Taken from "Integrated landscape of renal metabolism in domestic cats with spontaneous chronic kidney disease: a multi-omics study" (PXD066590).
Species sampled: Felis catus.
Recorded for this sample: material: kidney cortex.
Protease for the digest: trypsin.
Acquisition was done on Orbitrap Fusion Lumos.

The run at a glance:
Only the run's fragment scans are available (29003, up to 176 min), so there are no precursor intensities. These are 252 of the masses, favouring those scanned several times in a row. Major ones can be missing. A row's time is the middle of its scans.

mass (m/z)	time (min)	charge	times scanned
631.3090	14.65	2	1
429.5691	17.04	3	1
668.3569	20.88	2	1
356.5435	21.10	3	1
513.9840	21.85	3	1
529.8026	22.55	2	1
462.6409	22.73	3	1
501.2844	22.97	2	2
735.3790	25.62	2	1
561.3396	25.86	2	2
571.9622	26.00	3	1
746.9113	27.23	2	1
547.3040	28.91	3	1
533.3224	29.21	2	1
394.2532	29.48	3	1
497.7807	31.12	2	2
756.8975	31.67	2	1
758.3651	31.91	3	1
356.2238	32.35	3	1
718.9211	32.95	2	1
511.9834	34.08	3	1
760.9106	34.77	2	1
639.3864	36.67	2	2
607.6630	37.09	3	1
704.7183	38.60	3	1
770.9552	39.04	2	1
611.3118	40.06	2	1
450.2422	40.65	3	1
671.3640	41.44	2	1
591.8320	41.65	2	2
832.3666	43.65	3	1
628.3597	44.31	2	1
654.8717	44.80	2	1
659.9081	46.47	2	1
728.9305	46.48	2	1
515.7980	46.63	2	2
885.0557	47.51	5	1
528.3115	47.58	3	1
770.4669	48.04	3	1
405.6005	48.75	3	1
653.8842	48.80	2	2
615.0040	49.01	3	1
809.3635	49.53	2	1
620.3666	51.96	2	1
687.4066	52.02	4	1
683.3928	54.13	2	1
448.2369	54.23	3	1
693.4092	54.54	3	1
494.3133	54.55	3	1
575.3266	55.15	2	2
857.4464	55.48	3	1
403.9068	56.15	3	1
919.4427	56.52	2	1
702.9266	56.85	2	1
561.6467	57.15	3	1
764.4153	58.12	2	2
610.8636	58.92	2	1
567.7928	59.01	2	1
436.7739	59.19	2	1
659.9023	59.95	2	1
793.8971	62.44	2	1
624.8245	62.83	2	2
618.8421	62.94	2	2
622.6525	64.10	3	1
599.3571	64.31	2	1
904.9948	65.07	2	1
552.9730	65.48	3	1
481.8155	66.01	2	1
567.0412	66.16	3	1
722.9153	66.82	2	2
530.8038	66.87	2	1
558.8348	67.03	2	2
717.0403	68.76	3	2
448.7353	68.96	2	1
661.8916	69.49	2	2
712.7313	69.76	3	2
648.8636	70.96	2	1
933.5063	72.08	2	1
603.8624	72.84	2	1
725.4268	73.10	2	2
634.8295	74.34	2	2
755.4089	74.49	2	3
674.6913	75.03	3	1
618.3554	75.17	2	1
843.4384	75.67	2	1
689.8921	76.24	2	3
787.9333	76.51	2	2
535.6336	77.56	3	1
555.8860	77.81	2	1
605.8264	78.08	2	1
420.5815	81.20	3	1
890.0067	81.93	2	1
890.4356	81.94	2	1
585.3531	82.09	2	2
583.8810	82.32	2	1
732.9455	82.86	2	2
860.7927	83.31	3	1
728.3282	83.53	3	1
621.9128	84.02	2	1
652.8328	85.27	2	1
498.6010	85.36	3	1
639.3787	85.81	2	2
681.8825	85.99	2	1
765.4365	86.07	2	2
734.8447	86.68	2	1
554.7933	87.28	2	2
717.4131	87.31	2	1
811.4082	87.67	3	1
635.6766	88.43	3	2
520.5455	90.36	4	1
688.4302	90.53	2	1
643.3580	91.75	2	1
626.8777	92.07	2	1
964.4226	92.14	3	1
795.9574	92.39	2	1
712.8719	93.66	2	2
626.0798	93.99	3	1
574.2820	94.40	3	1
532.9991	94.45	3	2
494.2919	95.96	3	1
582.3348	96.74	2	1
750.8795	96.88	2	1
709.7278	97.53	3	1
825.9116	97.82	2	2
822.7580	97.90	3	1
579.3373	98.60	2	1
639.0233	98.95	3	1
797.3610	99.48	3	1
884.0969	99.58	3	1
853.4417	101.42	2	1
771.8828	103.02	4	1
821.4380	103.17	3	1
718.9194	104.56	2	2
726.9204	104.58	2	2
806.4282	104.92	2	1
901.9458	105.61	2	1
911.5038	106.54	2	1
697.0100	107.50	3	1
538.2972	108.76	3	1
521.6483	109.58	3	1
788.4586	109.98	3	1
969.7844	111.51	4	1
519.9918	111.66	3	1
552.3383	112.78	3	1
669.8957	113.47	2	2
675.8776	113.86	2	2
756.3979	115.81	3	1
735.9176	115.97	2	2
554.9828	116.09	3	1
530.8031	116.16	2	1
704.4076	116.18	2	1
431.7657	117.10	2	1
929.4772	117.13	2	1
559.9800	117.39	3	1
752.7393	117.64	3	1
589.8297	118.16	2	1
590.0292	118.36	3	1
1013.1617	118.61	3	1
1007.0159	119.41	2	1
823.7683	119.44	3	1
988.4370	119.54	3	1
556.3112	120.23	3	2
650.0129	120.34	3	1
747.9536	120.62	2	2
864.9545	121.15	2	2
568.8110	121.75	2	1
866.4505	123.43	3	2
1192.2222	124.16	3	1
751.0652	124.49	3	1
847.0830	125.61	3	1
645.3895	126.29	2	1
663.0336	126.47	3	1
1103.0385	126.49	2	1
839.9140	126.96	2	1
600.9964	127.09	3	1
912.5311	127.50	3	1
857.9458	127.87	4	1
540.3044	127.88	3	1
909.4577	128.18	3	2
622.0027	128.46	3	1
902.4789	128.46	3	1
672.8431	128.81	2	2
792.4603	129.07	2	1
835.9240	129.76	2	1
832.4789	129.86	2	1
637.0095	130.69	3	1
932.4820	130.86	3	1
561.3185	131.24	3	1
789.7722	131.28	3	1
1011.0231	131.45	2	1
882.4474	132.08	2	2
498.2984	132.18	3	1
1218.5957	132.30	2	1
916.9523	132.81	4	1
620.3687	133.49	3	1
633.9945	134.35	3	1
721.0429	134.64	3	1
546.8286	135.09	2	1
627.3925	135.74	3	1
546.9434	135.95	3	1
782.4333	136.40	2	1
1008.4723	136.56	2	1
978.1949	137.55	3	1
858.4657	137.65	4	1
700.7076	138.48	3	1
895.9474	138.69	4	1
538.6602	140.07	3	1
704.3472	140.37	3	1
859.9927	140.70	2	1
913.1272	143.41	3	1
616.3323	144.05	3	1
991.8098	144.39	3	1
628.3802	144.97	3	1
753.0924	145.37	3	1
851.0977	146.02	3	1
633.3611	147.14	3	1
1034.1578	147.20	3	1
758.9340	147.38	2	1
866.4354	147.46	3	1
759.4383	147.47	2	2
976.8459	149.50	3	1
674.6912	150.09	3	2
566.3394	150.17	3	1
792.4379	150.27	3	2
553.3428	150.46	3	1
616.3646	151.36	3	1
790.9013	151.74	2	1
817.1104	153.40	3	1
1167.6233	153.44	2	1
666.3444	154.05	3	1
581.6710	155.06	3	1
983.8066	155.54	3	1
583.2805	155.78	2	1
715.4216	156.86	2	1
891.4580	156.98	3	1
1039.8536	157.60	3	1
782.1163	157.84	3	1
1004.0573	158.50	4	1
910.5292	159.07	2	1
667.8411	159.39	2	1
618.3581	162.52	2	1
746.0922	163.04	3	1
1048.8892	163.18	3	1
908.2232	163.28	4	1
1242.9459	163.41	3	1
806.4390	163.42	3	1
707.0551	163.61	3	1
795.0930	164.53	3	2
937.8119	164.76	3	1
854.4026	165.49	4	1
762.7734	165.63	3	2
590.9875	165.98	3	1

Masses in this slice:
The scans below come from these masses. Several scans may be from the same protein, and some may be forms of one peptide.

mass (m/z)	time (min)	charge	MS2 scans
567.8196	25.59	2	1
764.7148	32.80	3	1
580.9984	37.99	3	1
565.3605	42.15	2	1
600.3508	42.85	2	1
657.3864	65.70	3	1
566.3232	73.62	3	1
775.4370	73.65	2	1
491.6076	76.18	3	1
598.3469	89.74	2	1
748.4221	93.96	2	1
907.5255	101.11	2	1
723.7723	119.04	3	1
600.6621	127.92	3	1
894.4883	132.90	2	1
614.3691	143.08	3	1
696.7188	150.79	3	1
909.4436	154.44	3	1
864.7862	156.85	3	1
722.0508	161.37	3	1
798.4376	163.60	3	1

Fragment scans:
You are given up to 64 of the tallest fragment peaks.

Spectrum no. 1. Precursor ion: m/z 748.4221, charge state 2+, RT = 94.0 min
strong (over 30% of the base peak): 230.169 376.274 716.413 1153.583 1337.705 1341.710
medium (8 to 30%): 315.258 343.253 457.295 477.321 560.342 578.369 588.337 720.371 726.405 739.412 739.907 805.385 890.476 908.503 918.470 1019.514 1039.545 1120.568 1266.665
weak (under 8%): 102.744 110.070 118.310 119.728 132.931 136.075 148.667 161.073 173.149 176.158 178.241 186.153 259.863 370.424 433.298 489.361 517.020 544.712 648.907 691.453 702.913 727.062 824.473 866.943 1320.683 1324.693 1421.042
Explained peaks:
376.274,y1
477.321,y2
578.369,y3
691.453,y4
908.503,y6
1039.545,y7
1153.583,y8
343.253,b1
457.295,b2
588.337,b3
805.385,b5
918.470,b6
1019.514,b7
1120.568,b8
315.258,a1
560.342,a3
890.476,a6
739.412,p-H2O 2+
739.907,p-NH3 2+
230.169,tag ion
Peptide matches:
#1 [+229.1629]-INMC[+57.0215]GLTTK[+229.1629]: almost certain

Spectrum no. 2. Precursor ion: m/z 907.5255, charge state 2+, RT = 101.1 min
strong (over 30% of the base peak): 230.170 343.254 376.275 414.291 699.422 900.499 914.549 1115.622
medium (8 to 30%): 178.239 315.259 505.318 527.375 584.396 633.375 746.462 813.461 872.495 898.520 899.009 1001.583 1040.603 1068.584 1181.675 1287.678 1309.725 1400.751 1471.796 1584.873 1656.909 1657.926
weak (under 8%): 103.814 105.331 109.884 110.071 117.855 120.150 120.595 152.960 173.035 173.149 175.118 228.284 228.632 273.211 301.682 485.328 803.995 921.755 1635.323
Explained peaks:
376.275,y1
505.318,y2
633.375,y3
746.462,y4
914.549,y6
1001.583,y7
1115.622,y8
1287.678,y10
1400.751,y11
1471.796,y12
343.254,b1
414.291,b2
527.375,b3
584.396,b4
699.422,b5
813.461,b6
900.499,b7
1068.584,b9
1181.675,b10
1309.725,b11
315.259,a1
898.520,p-H2O 2+
899.009,p-NH3 2+
230.170,tag ion
Peptide matches:
#1 [+229.1629]-LALGDNSPALQEK[+229.1629]: almost certain

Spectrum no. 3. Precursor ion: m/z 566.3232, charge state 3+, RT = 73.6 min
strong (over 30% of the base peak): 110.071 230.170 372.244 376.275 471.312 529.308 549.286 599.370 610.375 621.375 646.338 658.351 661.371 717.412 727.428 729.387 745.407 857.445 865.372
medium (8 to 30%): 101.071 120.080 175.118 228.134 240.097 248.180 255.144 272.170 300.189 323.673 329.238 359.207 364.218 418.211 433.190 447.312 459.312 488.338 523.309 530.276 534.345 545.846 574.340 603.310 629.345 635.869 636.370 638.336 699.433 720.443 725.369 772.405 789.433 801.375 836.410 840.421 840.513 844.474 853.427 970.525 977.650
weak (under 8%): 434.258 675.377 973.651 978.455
Explained peaks:
175.118,y1
272.170,y2
359.207,y3
529.308,y5
658.351,y6
729.387,y7
857.445,y8
970.525,y9
372.244,b2
471.312,b3
599.370,b4
727.428,b5
840.513,b6
255.144,y2-NH3
228.134,y4-NH3 2+
840.421,y8-NH3
699.433,a5
101.071,immonium Q
230.170,tag ion
Peptide matches:
#1 [+229.1629]-AAVQQLQAEGLSPR: almost certain

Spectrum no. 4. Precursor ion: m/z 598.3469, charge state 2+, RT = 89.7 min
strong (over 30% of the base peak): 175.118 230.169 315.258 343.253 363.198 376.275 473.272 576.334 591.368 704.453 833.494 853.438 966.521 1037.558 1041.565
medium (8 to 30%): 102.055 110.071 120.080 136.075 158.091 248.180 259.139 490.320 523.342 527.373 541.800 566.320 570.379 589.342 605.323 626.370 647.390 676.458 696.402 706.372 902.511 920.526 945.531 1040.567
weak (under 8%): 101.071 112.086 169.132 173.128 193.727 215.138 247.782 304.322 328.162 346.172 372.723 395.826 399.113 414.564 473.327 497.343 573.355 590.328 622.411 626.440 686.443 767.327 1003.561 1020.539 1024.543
Explained peaks:
175.118,y1
363.198,y3
605.323,y5
706.372,y6
853.438,y7
343.253,b1
490.320,b2
591.368,b3
704.453,b4
833.494,b5
920.526,b6
158.091,y1-NH3
259.139,y2-NH3
346.172,y3-NH3
573.355,b3-H2O
686.443,b4-H2O
902.511,b6-H2O
1003.561,b7-H2O
315.258,a1
676.458,a4
589.342,p-H2O 2+
215.138,int TI
102.055,immonium E
112.086,immonium R-NH3
120.080,immonium F
230.169,tag ion
Peptide matches:
#1 [+229.1629]-IFTIESTR: almost certain

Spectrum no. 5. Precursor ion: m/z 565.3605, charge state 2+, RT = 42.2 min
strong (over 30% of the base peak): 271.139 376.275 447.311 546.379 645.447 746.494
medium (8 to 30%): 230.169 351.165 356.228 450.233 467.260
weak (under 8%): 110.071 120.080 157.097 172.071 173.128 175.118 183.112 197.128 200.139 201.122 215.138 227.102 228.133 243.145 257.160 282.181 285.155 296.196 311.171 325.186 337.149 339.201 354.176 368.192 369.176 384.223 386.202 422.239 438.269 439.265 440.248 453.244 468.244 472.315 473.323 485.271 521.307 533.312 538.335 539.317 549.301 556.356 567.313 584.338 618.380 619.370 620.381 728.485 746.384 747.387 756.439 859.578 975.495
Explained peaks:
376.275,y1
447.311,y2
546.379,y3
645.447,y4
746.494,y5
859.578,y6
157.097,b2
271.139,b3
384.223,b4
485.271,b5
584.338,b6
728.485,y5-H2O
467.260,b5-H2O
468.244,b5-NH3
567.313,b6-NH3
243.145,a3
356.228,a4
556.356,p-H2O 2+
172.071,int GN
173.128,int TV-CO
183.112,int TV-H2O
197.128,int LT-H2O
200.139,int NL-CO
201.122,int TV
215.138,int LT
228.133,int NL
285.155,int GNL
386.202,int GNLT
230.169,tag ion
Peptide matches:
#1 VGNLTVVAK[+229.1629]: almost certain

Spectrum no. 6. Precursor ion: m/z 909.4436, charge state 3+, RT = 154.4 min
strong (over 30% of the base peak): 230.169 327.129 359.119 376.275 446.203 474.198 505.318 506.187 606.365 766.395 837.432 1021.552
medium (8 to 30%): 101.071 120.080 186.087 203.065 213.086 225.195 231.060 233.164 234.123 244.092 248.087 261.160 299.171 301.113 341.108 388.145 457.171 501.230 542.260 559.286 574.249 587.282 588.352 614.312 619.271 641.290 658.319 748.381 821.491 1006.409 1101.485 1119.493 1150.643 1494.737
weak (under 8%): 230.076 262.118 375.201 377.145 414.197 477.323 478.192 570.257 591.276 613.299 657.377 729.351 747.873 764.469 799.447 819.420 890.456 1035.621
Explained peaks:
376.275,y1
505.318,y2
606.365,y3
766.395,y4
837.432,y5
1021.552,y7
1494.737,y11
747.873,y11 2+
231.060,b2
359.119,b3
506.187,b4
619.271,b5
1006.409,b9
1119.493,b10
588.352,y3-H2O
748.381,y4-H2O
819.420,y5-H2O
890.456,y6-H2O
341.108,b3-H2O
1101.485,b10-H2O
203.065,a2
478.192,a4
591.276,a5
186.087,int GQ
213.086,int PD
230.076,int DN
233.164,int FL-CO
234.123,int NF-CO
244.092,int DQ
261.160,int FL
262.118,int NF
299.171,int GQL
301.113,int DGQ
327.129,int PDN
375.201,int NFI
377.145,int DNF
388.145,int SDGQ
414.197,int DGQL
474.198,int PDNF
587.282,int PDNFI
658.319,int PDNFIA
101.071,immonium Q
120.080,immonium F
230.169,tag ion
Peptide matches:
#1 DDQFLSDGQLLPDNFIAAC[+57.0215]TEK[+229.1629]: almost certain

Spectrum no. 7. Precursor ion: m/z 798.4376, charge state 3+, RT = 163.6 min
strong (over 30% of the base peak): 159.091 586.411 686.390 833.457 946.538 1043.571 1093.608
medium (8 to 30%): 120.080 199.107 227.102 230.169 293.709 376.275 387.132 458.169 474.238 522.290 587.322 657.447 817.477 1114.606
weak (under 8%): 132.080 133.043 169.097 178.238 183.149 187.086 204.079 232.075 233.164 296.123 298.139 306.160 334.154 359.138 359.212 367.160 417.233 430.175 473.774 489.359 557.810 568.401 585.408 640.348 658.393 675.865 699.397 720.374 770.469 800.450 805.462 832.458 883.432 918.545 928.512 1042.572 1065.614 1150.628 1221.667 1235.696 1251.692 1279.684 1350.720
Explained peaks:
376.275,y1
489.359,y2
586.411,y3
293.709,y3 2+
657.447,y4
817.477,y5
1043.571,y7
522.290,y7 2+
1114.606,y8
557.810,y8 2+
359.212,b1
474.238,b2
587.322,b3
686.390,b4
833.457,b5
946.538,b6
1093.608,b7
1279.684,b8
1350.720,b9
568.401,y3-H2O
800.450,y5-NH3
928.512,y6-H2O
658.393,a4
805.462,a5
918.545,a6
1065.614,a7
1251.692,a8
169.097,int AP
199.107,int PE-CO
204.079,int C[+57.0215]A-CO
227.102,int PE
232.075,int C[+57.0215]A
298.139,int APE
306.160,int FW-CO
334.154,int FW
387.132,int PEC[+57.0215]
458.169,int APEC[+57.0215]
120.080,immonium F
133.043,immonium C(cam)
159.091,immonium W
230.169,tag ion
Peptide matches:
#1 [+229.1629]-EDLVFIFWAPEC[+57.0215]APLK[+229.1629]: almost certain

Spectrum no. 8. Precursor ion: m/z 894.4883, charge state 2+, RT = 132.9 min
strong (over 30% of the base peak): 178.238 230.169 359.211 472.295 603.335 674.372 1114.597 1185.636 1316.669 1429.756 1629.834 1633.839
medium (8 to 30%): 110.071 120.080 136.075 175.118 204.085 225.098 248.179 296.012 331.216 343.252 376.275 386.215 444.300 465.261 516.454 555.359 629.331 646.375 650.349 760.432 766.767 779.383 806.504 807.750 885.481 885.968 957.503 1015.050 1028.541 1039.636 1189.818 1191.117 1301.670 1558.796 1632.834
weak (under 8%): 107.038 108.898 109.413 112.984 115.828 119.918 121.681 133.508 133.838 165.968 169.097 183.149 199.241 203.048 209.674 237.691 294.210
Explained peaks:
175.118,y1
760.432,y7
1114.597,y10
1185.636,y11
1316.669,y12
1429.756,y13
359.211,b1
472.295,b2
603.335,b3
674.372,b4
957.503,b6
1028.541,b7
331.216,a1
444.300,a2
646.375,a4
885.481,p-H2O 2+
885.968,p-NH3 2+
169.097,int AP
230.169,tag ion
Peptide matches:
#1 [+229.1629]-EIMAPWAQTVVTGR: almost certain

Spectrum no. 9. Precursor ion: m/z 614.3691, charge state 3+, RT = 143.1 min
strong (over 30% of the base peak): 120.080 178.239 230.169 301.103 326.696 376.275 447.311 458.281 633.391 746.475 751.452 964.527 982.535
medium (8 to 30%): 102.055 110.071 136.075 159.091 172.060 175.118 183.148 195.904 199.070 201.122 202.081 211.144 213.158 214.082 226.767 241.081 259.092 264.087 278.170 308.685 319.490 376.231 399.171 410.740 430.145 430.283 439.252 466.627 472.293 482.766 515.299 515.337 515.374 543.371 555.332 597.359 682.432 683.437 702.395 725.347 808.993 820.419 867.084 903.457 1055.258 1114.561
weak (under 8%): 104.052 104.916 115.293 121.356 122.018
Explained peaks:
376.275,y1
447.311,y2
633.391,y3
746.475,y4
430.283,y5 2+
458.281,b2
555.332,b3
751.452,b5
982.535,b8
308.685,y3-NH3 2+
964.527,b8-H2O
159.091,immonium W
230.169,tag ion
Peptide matches:
#1 [+229.1629]-DLPPVSGSIIWAK[+229.1629]: almost certain

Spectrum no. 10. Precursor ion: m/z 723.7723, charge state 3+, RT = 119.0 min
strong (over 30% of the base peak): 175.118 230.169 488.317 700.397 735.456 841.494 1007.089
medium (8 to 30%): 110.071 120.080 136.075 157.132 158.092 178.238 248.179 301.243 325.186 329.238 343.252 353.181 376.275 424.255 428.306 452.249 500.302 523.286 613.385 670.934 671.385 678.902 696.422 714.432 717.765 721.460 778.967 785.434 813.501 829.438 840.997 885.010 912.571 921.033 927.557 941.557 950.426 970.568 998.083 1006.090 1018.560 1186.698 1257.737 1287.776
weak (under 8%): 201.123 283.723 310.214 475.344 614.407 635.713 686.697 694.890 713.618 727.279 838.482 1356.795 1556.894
Explained peaks:
175.118,y1
488.317,y4
700.397,y6
829.438,y7
1186.698,y8
1257.737,y9
1356.795,y10
678.902,y10 2+
778.967,y12 2+
921.033,y15 2+
329.238,b1
500.302,b3
613.385,b4
714.432,b5
813.501,b6
912.571,b7
670.934,b9 2+
735.456,b10 2+
841.494,b12 2+
885.010,b13 2+
941.557,b14 2+
158.092,y1-NH3
696.422,b5-H2O
301.243,a1
717.765,p-H2O 3+
201.123,int TV
230.169,tag ion
Peptide matches:
#1 [+229.1629]-VGNLTVVAK[+229.1629]EPDSILR: almost certain

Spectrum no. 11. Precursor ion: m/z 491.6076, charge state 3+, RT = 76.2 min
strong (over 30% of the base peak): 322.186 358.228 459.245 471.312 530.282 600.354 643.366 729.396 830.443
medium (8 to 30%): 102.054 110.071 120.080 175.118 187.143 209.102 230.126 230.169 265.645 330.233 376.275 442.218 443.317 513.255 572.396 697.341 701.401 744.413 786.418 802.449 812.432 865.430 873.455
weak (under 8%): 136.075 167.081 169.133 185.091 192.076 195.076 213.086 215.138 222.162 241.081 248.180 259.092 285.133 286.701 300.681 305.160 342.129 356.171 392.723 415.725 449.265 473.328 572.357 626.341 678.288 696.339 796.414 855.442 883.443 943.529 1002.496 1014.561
Explained peaks:
175.118,y1
322.186,y2
459.245,y3
230.126,y3 2+
530.282,y4
265.645,y4 2+
643.366,y5
744.413,y6
873.455,y7
1002.496,y8
358.228,b1
471.312,b2
600.354,b3
729.396,b4
830.443,b5
943.529,b6
1014.561,b7
305.160,y2-NH3
442.218,y3-NH3
513.255,y4-NH3
626.341,y5-NH3
855.442,y7-H2O
812.432,b5-H2O
330.233,a1
443.317,a2
572.357,a3
701.401,a4
802.449,a5
187.143,int TL-CO
209.102,int AH
215.138,int TL
241.081,int EE-H2O
259.092,int EE
285.133,int HF
356.171,int AHF
102.054,immonium E
110.071,immonium H
120.080,immonium F
230.169,tag ion
Peptide matches:
#1 [+229.1629]-QIEETLAHFR: almost certain

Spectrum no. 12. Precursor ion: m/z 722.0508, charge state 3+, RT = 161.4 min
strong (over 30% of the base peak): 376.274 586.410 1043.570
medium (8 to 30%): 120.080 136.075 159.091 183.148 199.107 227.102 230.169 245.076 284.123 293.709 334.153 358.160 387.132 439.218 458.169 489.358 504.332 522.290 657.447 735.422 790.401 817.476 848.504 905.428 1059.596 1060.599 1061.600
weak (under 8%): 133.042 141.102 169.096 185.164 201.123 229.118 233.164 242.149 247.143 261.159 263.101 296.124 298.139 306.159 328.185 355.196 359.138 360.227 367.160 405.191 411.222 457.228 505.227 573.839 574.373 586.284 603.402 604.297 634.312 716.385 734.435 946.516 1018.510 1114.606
Compared with scan 7, this peptide measures about 229.16 Da lighter. Recurring here: that scan's y2, y3, y3 2+, y4, y5, y7, y7 2+ and y8. Moved by the same mass: that scan's b2 to 245.076, b3 to 358.160, b4 to 457.228, b5 to 604.297.
Explained peaks:
376.274,y1
489.358,y2
586.410,y3
293.709,y3 2+
657.447,y4
817.476,y5
946.516,y6
1043.570,y7
522.290,y7 2+
1114.606,y8
245.076,b2
358.160,b3
457.228,b4
604.297,b5
439.218,b4-H2O
586.284,b5-H2O
141.102,int AP-CO
169.096,int AP
199.107,int PE-CO
201.123,int DL-CO
227.102,int PE
229.118,int DL
233.164,int FI-CO
247.143,int VF
261.159,int FI
298.139,int APE
306.159,int FW-CO
328.185,int DLV
334.153,int FW
360.227,int LVF
387.132,int PEC[+57.0215]
405.191,int FWA
458.169,int APEC[+57.0215]
120.080,immonium F
133.042,immonium C(cam)
159.091,immonium W
230.169,tag ion
Peptide matches:
#1 EDLVFIFWAPEC[+57.0215]APLK[+229.1629]: almost certain

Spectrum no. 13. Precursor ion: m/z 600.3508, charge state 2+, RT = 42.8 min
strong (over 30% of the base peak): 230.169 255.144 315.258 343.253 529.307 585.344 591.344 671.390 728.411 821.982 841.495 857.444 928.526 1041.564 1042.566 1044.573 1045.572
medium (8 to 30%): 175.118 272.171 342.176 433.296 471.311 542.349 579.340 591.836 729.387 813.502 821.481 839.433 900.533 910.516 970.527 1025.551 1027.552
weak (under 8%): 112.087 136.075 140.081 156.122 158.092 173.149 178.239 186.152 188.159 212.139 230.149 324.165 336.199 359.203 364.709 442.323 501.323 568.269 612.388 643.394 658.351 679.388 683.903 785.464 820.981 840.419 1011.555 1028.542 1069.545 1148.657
Relative to scan 3, the neutral mass is about 497.26 Da lighter. Recurring here: that scan's y1, y2, y3, y5, y6, y7 and y8. Shifted by that mass: that scan's b6 to 343.253 (b1 here).
Explained peaks:
175.118,y1
272.171,y2
359.203,y3
529.307,y5
658.351,y6
729.387,y7
857.444,y8
343.253,b1
471.311,b2
542.349,b3
671.390,b4
728.411,b5
841.495,b6
928.526,b7
158.092,y1-NH3
255.144,y2-NH3
342.176,y3-NH3
839.433,y8-H2O
840.419,y8-NH3
910.516,b7-H2O
315.258,a1
643.394,a4
813.502,a6
900.533,a7
591.344,p-H2O 2+
591.836,p-NH3 2+
112.087,immonium R-NH3
230.169,tag ion
Peptide matches:
#1 [+229.1629]-LQAEGLSPR: almost certain

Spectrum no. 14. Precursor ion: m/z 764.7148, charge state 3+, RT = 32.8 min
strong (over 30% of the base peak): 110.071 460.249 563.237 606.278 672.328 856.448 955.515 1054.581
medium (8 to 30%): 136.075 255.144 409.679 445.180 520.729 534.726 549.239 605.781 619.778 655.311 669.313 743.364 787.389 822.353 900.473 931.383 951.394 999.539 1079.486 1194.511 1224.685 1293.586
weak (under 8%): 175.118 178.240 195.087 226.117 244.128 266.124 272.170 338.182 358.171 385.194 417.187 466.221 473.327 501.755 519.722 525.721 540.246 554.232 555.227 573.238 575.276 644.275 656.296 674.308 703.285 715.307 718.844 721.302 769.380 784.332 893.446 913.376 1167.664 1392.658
Explained peaks:
175.118,y1
272.170,y2
460.249,y4
575.276,y5
672.328,y6
743.364,y7
856.448,y8
955.515,y9
1054.581,y10
1167.664,y11
1224.685,y12
445.180,b4
573.238,b5
644.275,b6
715.307,b7
931.383,b9
534.726,b10 2+
563.237,b11 2+
619.778,b12 2+
669.313,b13 2+
718.844,b14 2+
255.144,y2-NH3
555.227,b5-H2O
784.332,b8-H2O
913.376,b9-H2O
525.721,b10-H2O 2+
554.232,b11-H2O 2+
417.187,a4
195.087,int HG
266.124,int HQ
358.171,int QAAS
110.071,immonium H
136.075,immonium Y
Peptide matches:
#1 SGYHQAASEHGLVVIAPDTSPR: almost certain

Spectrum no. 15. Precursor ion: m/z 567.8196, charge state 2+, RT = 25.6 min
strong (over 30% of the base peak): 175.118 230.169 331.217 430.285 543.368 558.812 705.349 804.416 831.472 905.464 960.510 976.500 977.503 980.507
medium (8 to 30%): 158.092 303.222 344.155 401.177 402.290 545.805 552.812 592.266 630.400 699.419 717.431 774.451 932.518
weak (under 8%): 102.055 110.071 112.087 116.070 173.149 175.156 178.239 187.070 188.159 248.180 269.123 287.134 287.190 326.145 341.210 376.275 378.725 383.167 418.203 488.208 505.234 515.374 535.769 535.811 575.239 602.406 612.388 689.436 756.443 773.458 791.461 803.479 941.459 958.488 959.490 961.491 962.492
Explained peaks:
175.118,y1
418.203,y4
505.234,y5
592.266,y6
705.349,y7
804.416,y8
331.217,b1
430.285,b2
543.368,b3
630.400,b4
717.431,b5
774.451,b6
831.472,b7
960.510,b8
158.092,y1-NH3
287.134,y2-NH3
344.155,y3-NH3
401.177,y4-NH3
488.208,y5-NH3
575.239,y6-NH3
612.388,b4-H2O
699.419,b5-H2O
756.443,b6-H2O
303.222,a1
402.290,a2
515.374,a3
602.406,a4
689.436,a5
803.479,a7
932.518,a8
558.812,p-H2O 2+
187.070,int GE
102.055,immonium E
112.087,immonium R-NH3
230.169,tag ion
Peptide matches:
#1 [+229.1629]-TVLSSGGER: almost certain

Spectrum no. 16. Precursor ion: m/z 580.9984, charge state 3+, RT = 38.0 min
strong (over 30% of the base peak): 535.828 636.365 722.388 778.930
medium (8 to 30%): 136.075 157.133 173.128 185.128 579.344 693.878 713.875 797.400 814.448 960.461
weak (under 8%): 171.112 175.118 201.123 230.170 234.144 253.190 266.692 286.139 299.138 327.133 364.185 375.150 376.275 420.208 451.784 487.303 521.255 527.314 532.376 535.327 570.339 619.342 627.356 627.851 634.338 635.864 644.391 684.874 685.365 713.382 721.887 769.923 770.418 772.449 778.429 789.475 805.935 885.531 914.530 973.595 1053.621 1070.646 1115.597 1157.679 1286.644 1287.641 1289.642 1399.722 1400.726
Explained peaks:
175.118,y1
532.376,y2
266.692,y2 2+
789.475,y4
451.784,y5 2+
973.595,y6
487.303,y6 2+
1070.646,y7
535.828,y7 2+
1157.679,y8
579.344,y8 2+
636.365,y9 2+
693.878,y10 2+
722.388,y11 2+
778.930,y12 2+
814.448,y13 2+
185.128,b2
644.391,y3-NH3
772.449,y4-NH3
885.531,y5-NH3
1053.621,y7-NH3
527.314,y7-NH3 2+
570.339,y8-H2O 2+
627.356,y9-H2O 2+
627.851,y9-NH3 2+
684.874,y10-H2O 2+
685.365,y10-NH3 2+
713.382,y11-H2O 2+
713.875,y11-NH3 2+
769.923,y12-H2O 2+
770.418,y12-NH3 2+
805.935,y13-NH3 2+
157.133,a2
171.112,int LG
286.139,int LGD
230.170,tag ion
Peptide matches:
#1 LALGDNSPALQEK[+229.1629]R: almost certain

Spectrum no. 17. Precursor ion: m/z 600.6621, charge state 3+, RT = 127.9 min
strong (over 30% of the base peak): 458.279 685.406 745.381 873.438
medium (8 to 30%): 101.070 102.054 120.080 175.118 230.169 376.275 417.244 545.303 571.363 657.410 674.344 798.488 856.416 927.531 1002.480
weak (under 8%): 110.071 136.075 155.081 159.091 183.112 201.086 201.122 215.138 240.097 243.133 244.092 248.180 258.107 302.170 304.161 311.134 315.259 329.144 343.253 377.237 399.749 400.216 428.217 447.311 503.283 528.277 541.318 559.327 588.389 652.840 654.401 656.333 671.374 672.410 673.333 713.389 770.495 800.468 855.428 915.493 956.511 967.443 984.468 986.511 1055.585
Explained peaks:
175.118,y1
304.161,y2
417.244,y3
545.303,y4
674.344,y5
745.381,y6
873.438,y7
1002.480,y8
343.253,b1
458.279,b2
571.363,b3
685.406,b4
798.488,b5
927.531,b6
1055.585,b7
400.216,y3-NH3
528.277,y4-NH3
656.333,y5-H2O
855.428,y7-H2O
856.416,y7-NH3
428.217,y7-H2O 2+
984.468,y8-H2O
315.259,a1
657.410,a4
770.495,a5
201.086,int AE
215.138,int LE-CO
240.097,int EQ-H2O
243.133,int LE
258.107,int EQ
311.134,int EQA-H2O
329.144,int EQA
101.070,immonium Q
102.054,immonium E
230.169,tag ion
Peptide matches:
#1 [+229.1629]-IDLNLEQAEQLER: almost certain

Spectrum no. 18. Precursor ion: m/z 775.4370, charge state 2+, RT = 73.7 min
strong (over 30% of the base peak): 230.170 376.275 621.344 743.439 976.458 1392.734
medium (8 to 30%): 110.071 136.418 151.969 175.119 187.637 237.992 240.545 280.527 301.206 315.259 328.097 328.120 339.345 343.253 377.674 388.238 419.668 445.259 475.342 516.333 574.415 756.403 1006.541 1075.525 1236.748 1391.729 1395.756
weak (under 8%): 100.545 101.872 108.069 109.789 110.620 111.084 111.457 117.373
Explained peaks:
376.275,y1
475.342,y2
574.415,y3
1006.541,y7
301.206,b1
388.238,b2
445.259,b3
976.458,b8
1075.525,b9
230.170,tag ion
Peptide matches:
#1 [+229.1629]-ASGVEGMDVVK[+229.1629]: almost certain

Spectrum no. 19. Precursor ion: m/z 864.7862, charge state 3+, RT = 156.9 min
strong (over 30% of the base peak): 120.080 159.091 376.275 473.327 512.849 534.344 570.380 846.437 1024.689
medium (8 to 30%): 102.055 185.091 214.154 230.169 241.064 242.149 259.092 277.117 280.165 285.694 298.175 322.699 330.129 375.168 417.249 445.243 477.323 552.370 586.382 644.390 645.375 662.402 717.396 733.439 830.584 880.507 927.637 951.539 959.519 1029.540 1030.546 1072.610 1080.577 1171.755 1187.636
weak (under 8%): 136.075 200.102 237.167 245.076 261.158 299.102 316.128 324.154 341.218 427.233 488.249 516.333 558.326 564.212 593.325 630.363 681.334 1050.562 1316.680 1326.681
Explained peaks:
376.275,y1
473.327,y2
237.167,y2 2+
570.380,y3
285.694,y3 2+
630.363,b4
717.396,b5
846.437,b6
959.519,b7
1072.610,b8
1187.636,b9
1316.680,b10
552.370,y3-H2O
102.055,immonium E
120.080,immonium F
230.169,tag ion
Peptide matches:
#1 [+229.1629]-ALSESELIDELSEDFDPPK[+229.1629]: almost certain

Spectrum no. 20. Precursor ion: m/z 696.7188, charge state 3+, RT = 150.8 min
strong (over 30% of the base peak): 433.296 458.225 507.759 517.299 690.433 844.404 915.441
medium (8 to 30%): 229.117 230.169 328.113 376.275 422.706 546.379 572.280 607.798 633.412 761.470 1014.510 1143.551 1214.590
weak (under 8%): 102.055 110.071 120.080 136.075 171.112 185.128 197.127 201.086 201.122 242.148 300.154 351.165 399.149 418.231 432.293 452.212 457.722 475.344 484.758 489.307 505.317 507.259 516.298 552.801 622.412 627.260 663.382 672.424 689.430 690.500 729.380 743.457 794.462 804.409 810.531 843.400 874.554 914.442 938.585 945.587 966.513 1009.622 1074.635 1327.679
Explained peaks:
376.275,y1
433.296,y2
546.379,y3
633.412,y4
690.433,y5
761.470,y6
874.554,y7
945.587,y8
1074.635,y9
418.231,b2
517.299,b3
729.380,b5
844.404,b6
915.441,b7
1014.510,b8
1143.551,b9
1214.590,b10
1327.679,b11
672.424,y5-H2O
743.457,y6-H2O
489.307,a3
171.112,int AV
185.128,int AL
197.127,int VP
201.086,int EA
201.122,int SL
229.117,int VE
242.148,int LAG
300.154,int AVE
328.113,int PDD
399.149,int PDDA
627.260,int PDDAVE
102.055,immonium E
230.169,tag ion
Peptide matches:
#1 [+229.1629]-GMVPDDAVEALAGSLGK[+229.1629]: almost certain

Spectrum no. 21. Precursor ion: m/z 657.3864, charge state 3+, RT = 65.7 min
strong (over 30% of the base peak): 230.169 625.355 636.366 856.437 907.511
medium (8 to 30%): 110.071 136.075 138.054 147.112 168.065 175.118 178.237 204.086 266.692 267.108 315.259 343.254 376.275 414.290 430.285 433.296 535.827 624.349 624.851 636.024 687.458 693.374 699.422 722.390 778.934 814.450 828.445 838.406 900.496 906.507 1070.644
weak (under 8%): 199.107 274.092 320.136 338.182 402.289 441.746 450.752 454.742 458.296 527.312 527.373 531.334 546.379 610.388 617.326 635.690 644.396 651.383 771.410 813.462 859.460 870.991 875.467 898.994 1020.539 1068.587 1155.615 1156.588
Compared with scan 16, this peptide measures about 229.16 Da heavier. Recurring here: scan 16's y1, y2 2+, y7, y7 2+, y9 2+, y11 2+, y12 2+ and y13 2+. Shifted by that mass: that scan's b2 to 414.290.
Explained peaks:
175.118,y1
266.692,y2 2+
1070.644,y7
535.827,y7 2+
636.366,y9 2+
722.390,y11 2+
778.934,y12 2+
814.450,y13 2+
343.254,b1
414.290,b2
527.373,b3
699.422,b5
813.462,b6
900.496,b7
1068.587,b9
644.396,y3-NH3
527.312,y7-NH3 2+
315.259,a1
651.383,p-H2O 3+
230.169,tag ion
Peptide matches:
#1 [+229.1629]-LALGDNSPALQEK[+229.1629]R: almost certain

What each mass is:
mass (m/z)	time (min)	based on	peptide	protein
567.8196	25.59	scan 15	[+229.1629]-TVLSSGGER	GM2A
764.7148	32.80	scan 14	SGYHQAASEHGLVVIAPDTSPR	ESD
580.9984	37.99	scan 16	LALGDNSPALQEK[+229.1629]R	GOT1
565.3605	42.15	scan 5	VGNLTVVAK[+229.1629]	GOT1
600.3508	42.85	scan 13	[+229.1629]-LQAEGLSPR	CBR3
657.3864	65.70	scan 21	[+229.1629]-LALGDNSPALQEK[+229.1629]R	GOT1
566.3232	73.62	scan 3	[+229.1629]-AAVQQLQAEGLSPR	CBR3
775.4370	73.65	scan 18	[+229.1629]-ASGVEGMDVVK[+229.1629]	HK1
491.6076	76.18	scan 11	[+229.1629]-QIEETLAHFR	HK1
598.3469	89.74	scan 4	[+229.1629]-IFTIESTR	DYNC1H1
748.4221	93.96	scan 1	[+229.1629]-INMC[+57.0215]GLTTK[+229.1629]	GOT1
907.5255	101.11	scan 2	[+229.1629]-LALGDNSPALQEK[+229.1629]	GOT1
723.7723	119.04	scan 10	[+229.1629]-VGNLTVVAK[+229.1629]EPDSILR	GOT1
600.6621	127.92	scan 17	[+229.1629]-IDLNLEQAEQLER	FAM98B
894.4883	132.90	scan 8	[+229.1629]-EIMAPWAQTVVTGR	ACACB
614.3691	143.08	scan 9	[+229.1629]-DLPPVSGSIIWAK[+229.1629]	DYNC1H1
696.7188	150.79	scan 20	[+229.1629]-GMVPDDAVEALAGSLGK[+229.1629]	CAST
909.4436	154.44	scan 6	DDQFLSDGQLLPDNFIAAC[+57.0215]TEK[+229.1629]	ESD
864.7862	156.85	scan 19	[+229.1629]-ALSESELIDELSEDFDPPK[+229.1629]	CAST
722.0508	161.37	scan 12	EDLVFIFWAPEC[+57.0215]APLK[+229.1629]	MANF
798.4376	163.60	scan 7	[+229.1629]-EDLVFIFWAPEC[+57.0215]APLK[+229.1629]	MANF

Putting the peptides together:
- Scans 1, 2, 5, 10, 16 and 21: 5 peptides of Aspartate aminotransferase (GOT1, A0ABI7YEG4). These scans cover residues 87-100, 268-283 and 388-396 of its 413 residues.
- Scans 3 and 13: 2 peptides of Carbonyl reductase (NADPH) (CBR3, A0ABI8AHP1). These scans cover residues 45-58 of its 277 residues.
- Scans 4 and 9: 2 peptides of AAA+ ATPase domain-containing protein (DYNC1H1, A0ABI7XU61). These scans cover residues 640-652 and 717-724 of its 4447 residues.
- Scans 6 and 14: 2 peptides of S-formylglutathione hydrolase (ESD, A0ABI7ZFB1). These scans cover residues 65-86 and 225-246 of its 282 residues.
- Scans 11 and 18: 2 peptides of hexokinase (HK1, A0ABI7Y7U3). These scans cover residues 316-326 and 608-617 of its 1056 residues.
- Scans 19 and 20: 2 peptides of Calpastatin (CAST, A0ABI7WUM1). These scans cover residues 447-465 and 512-528 of its 799 residues.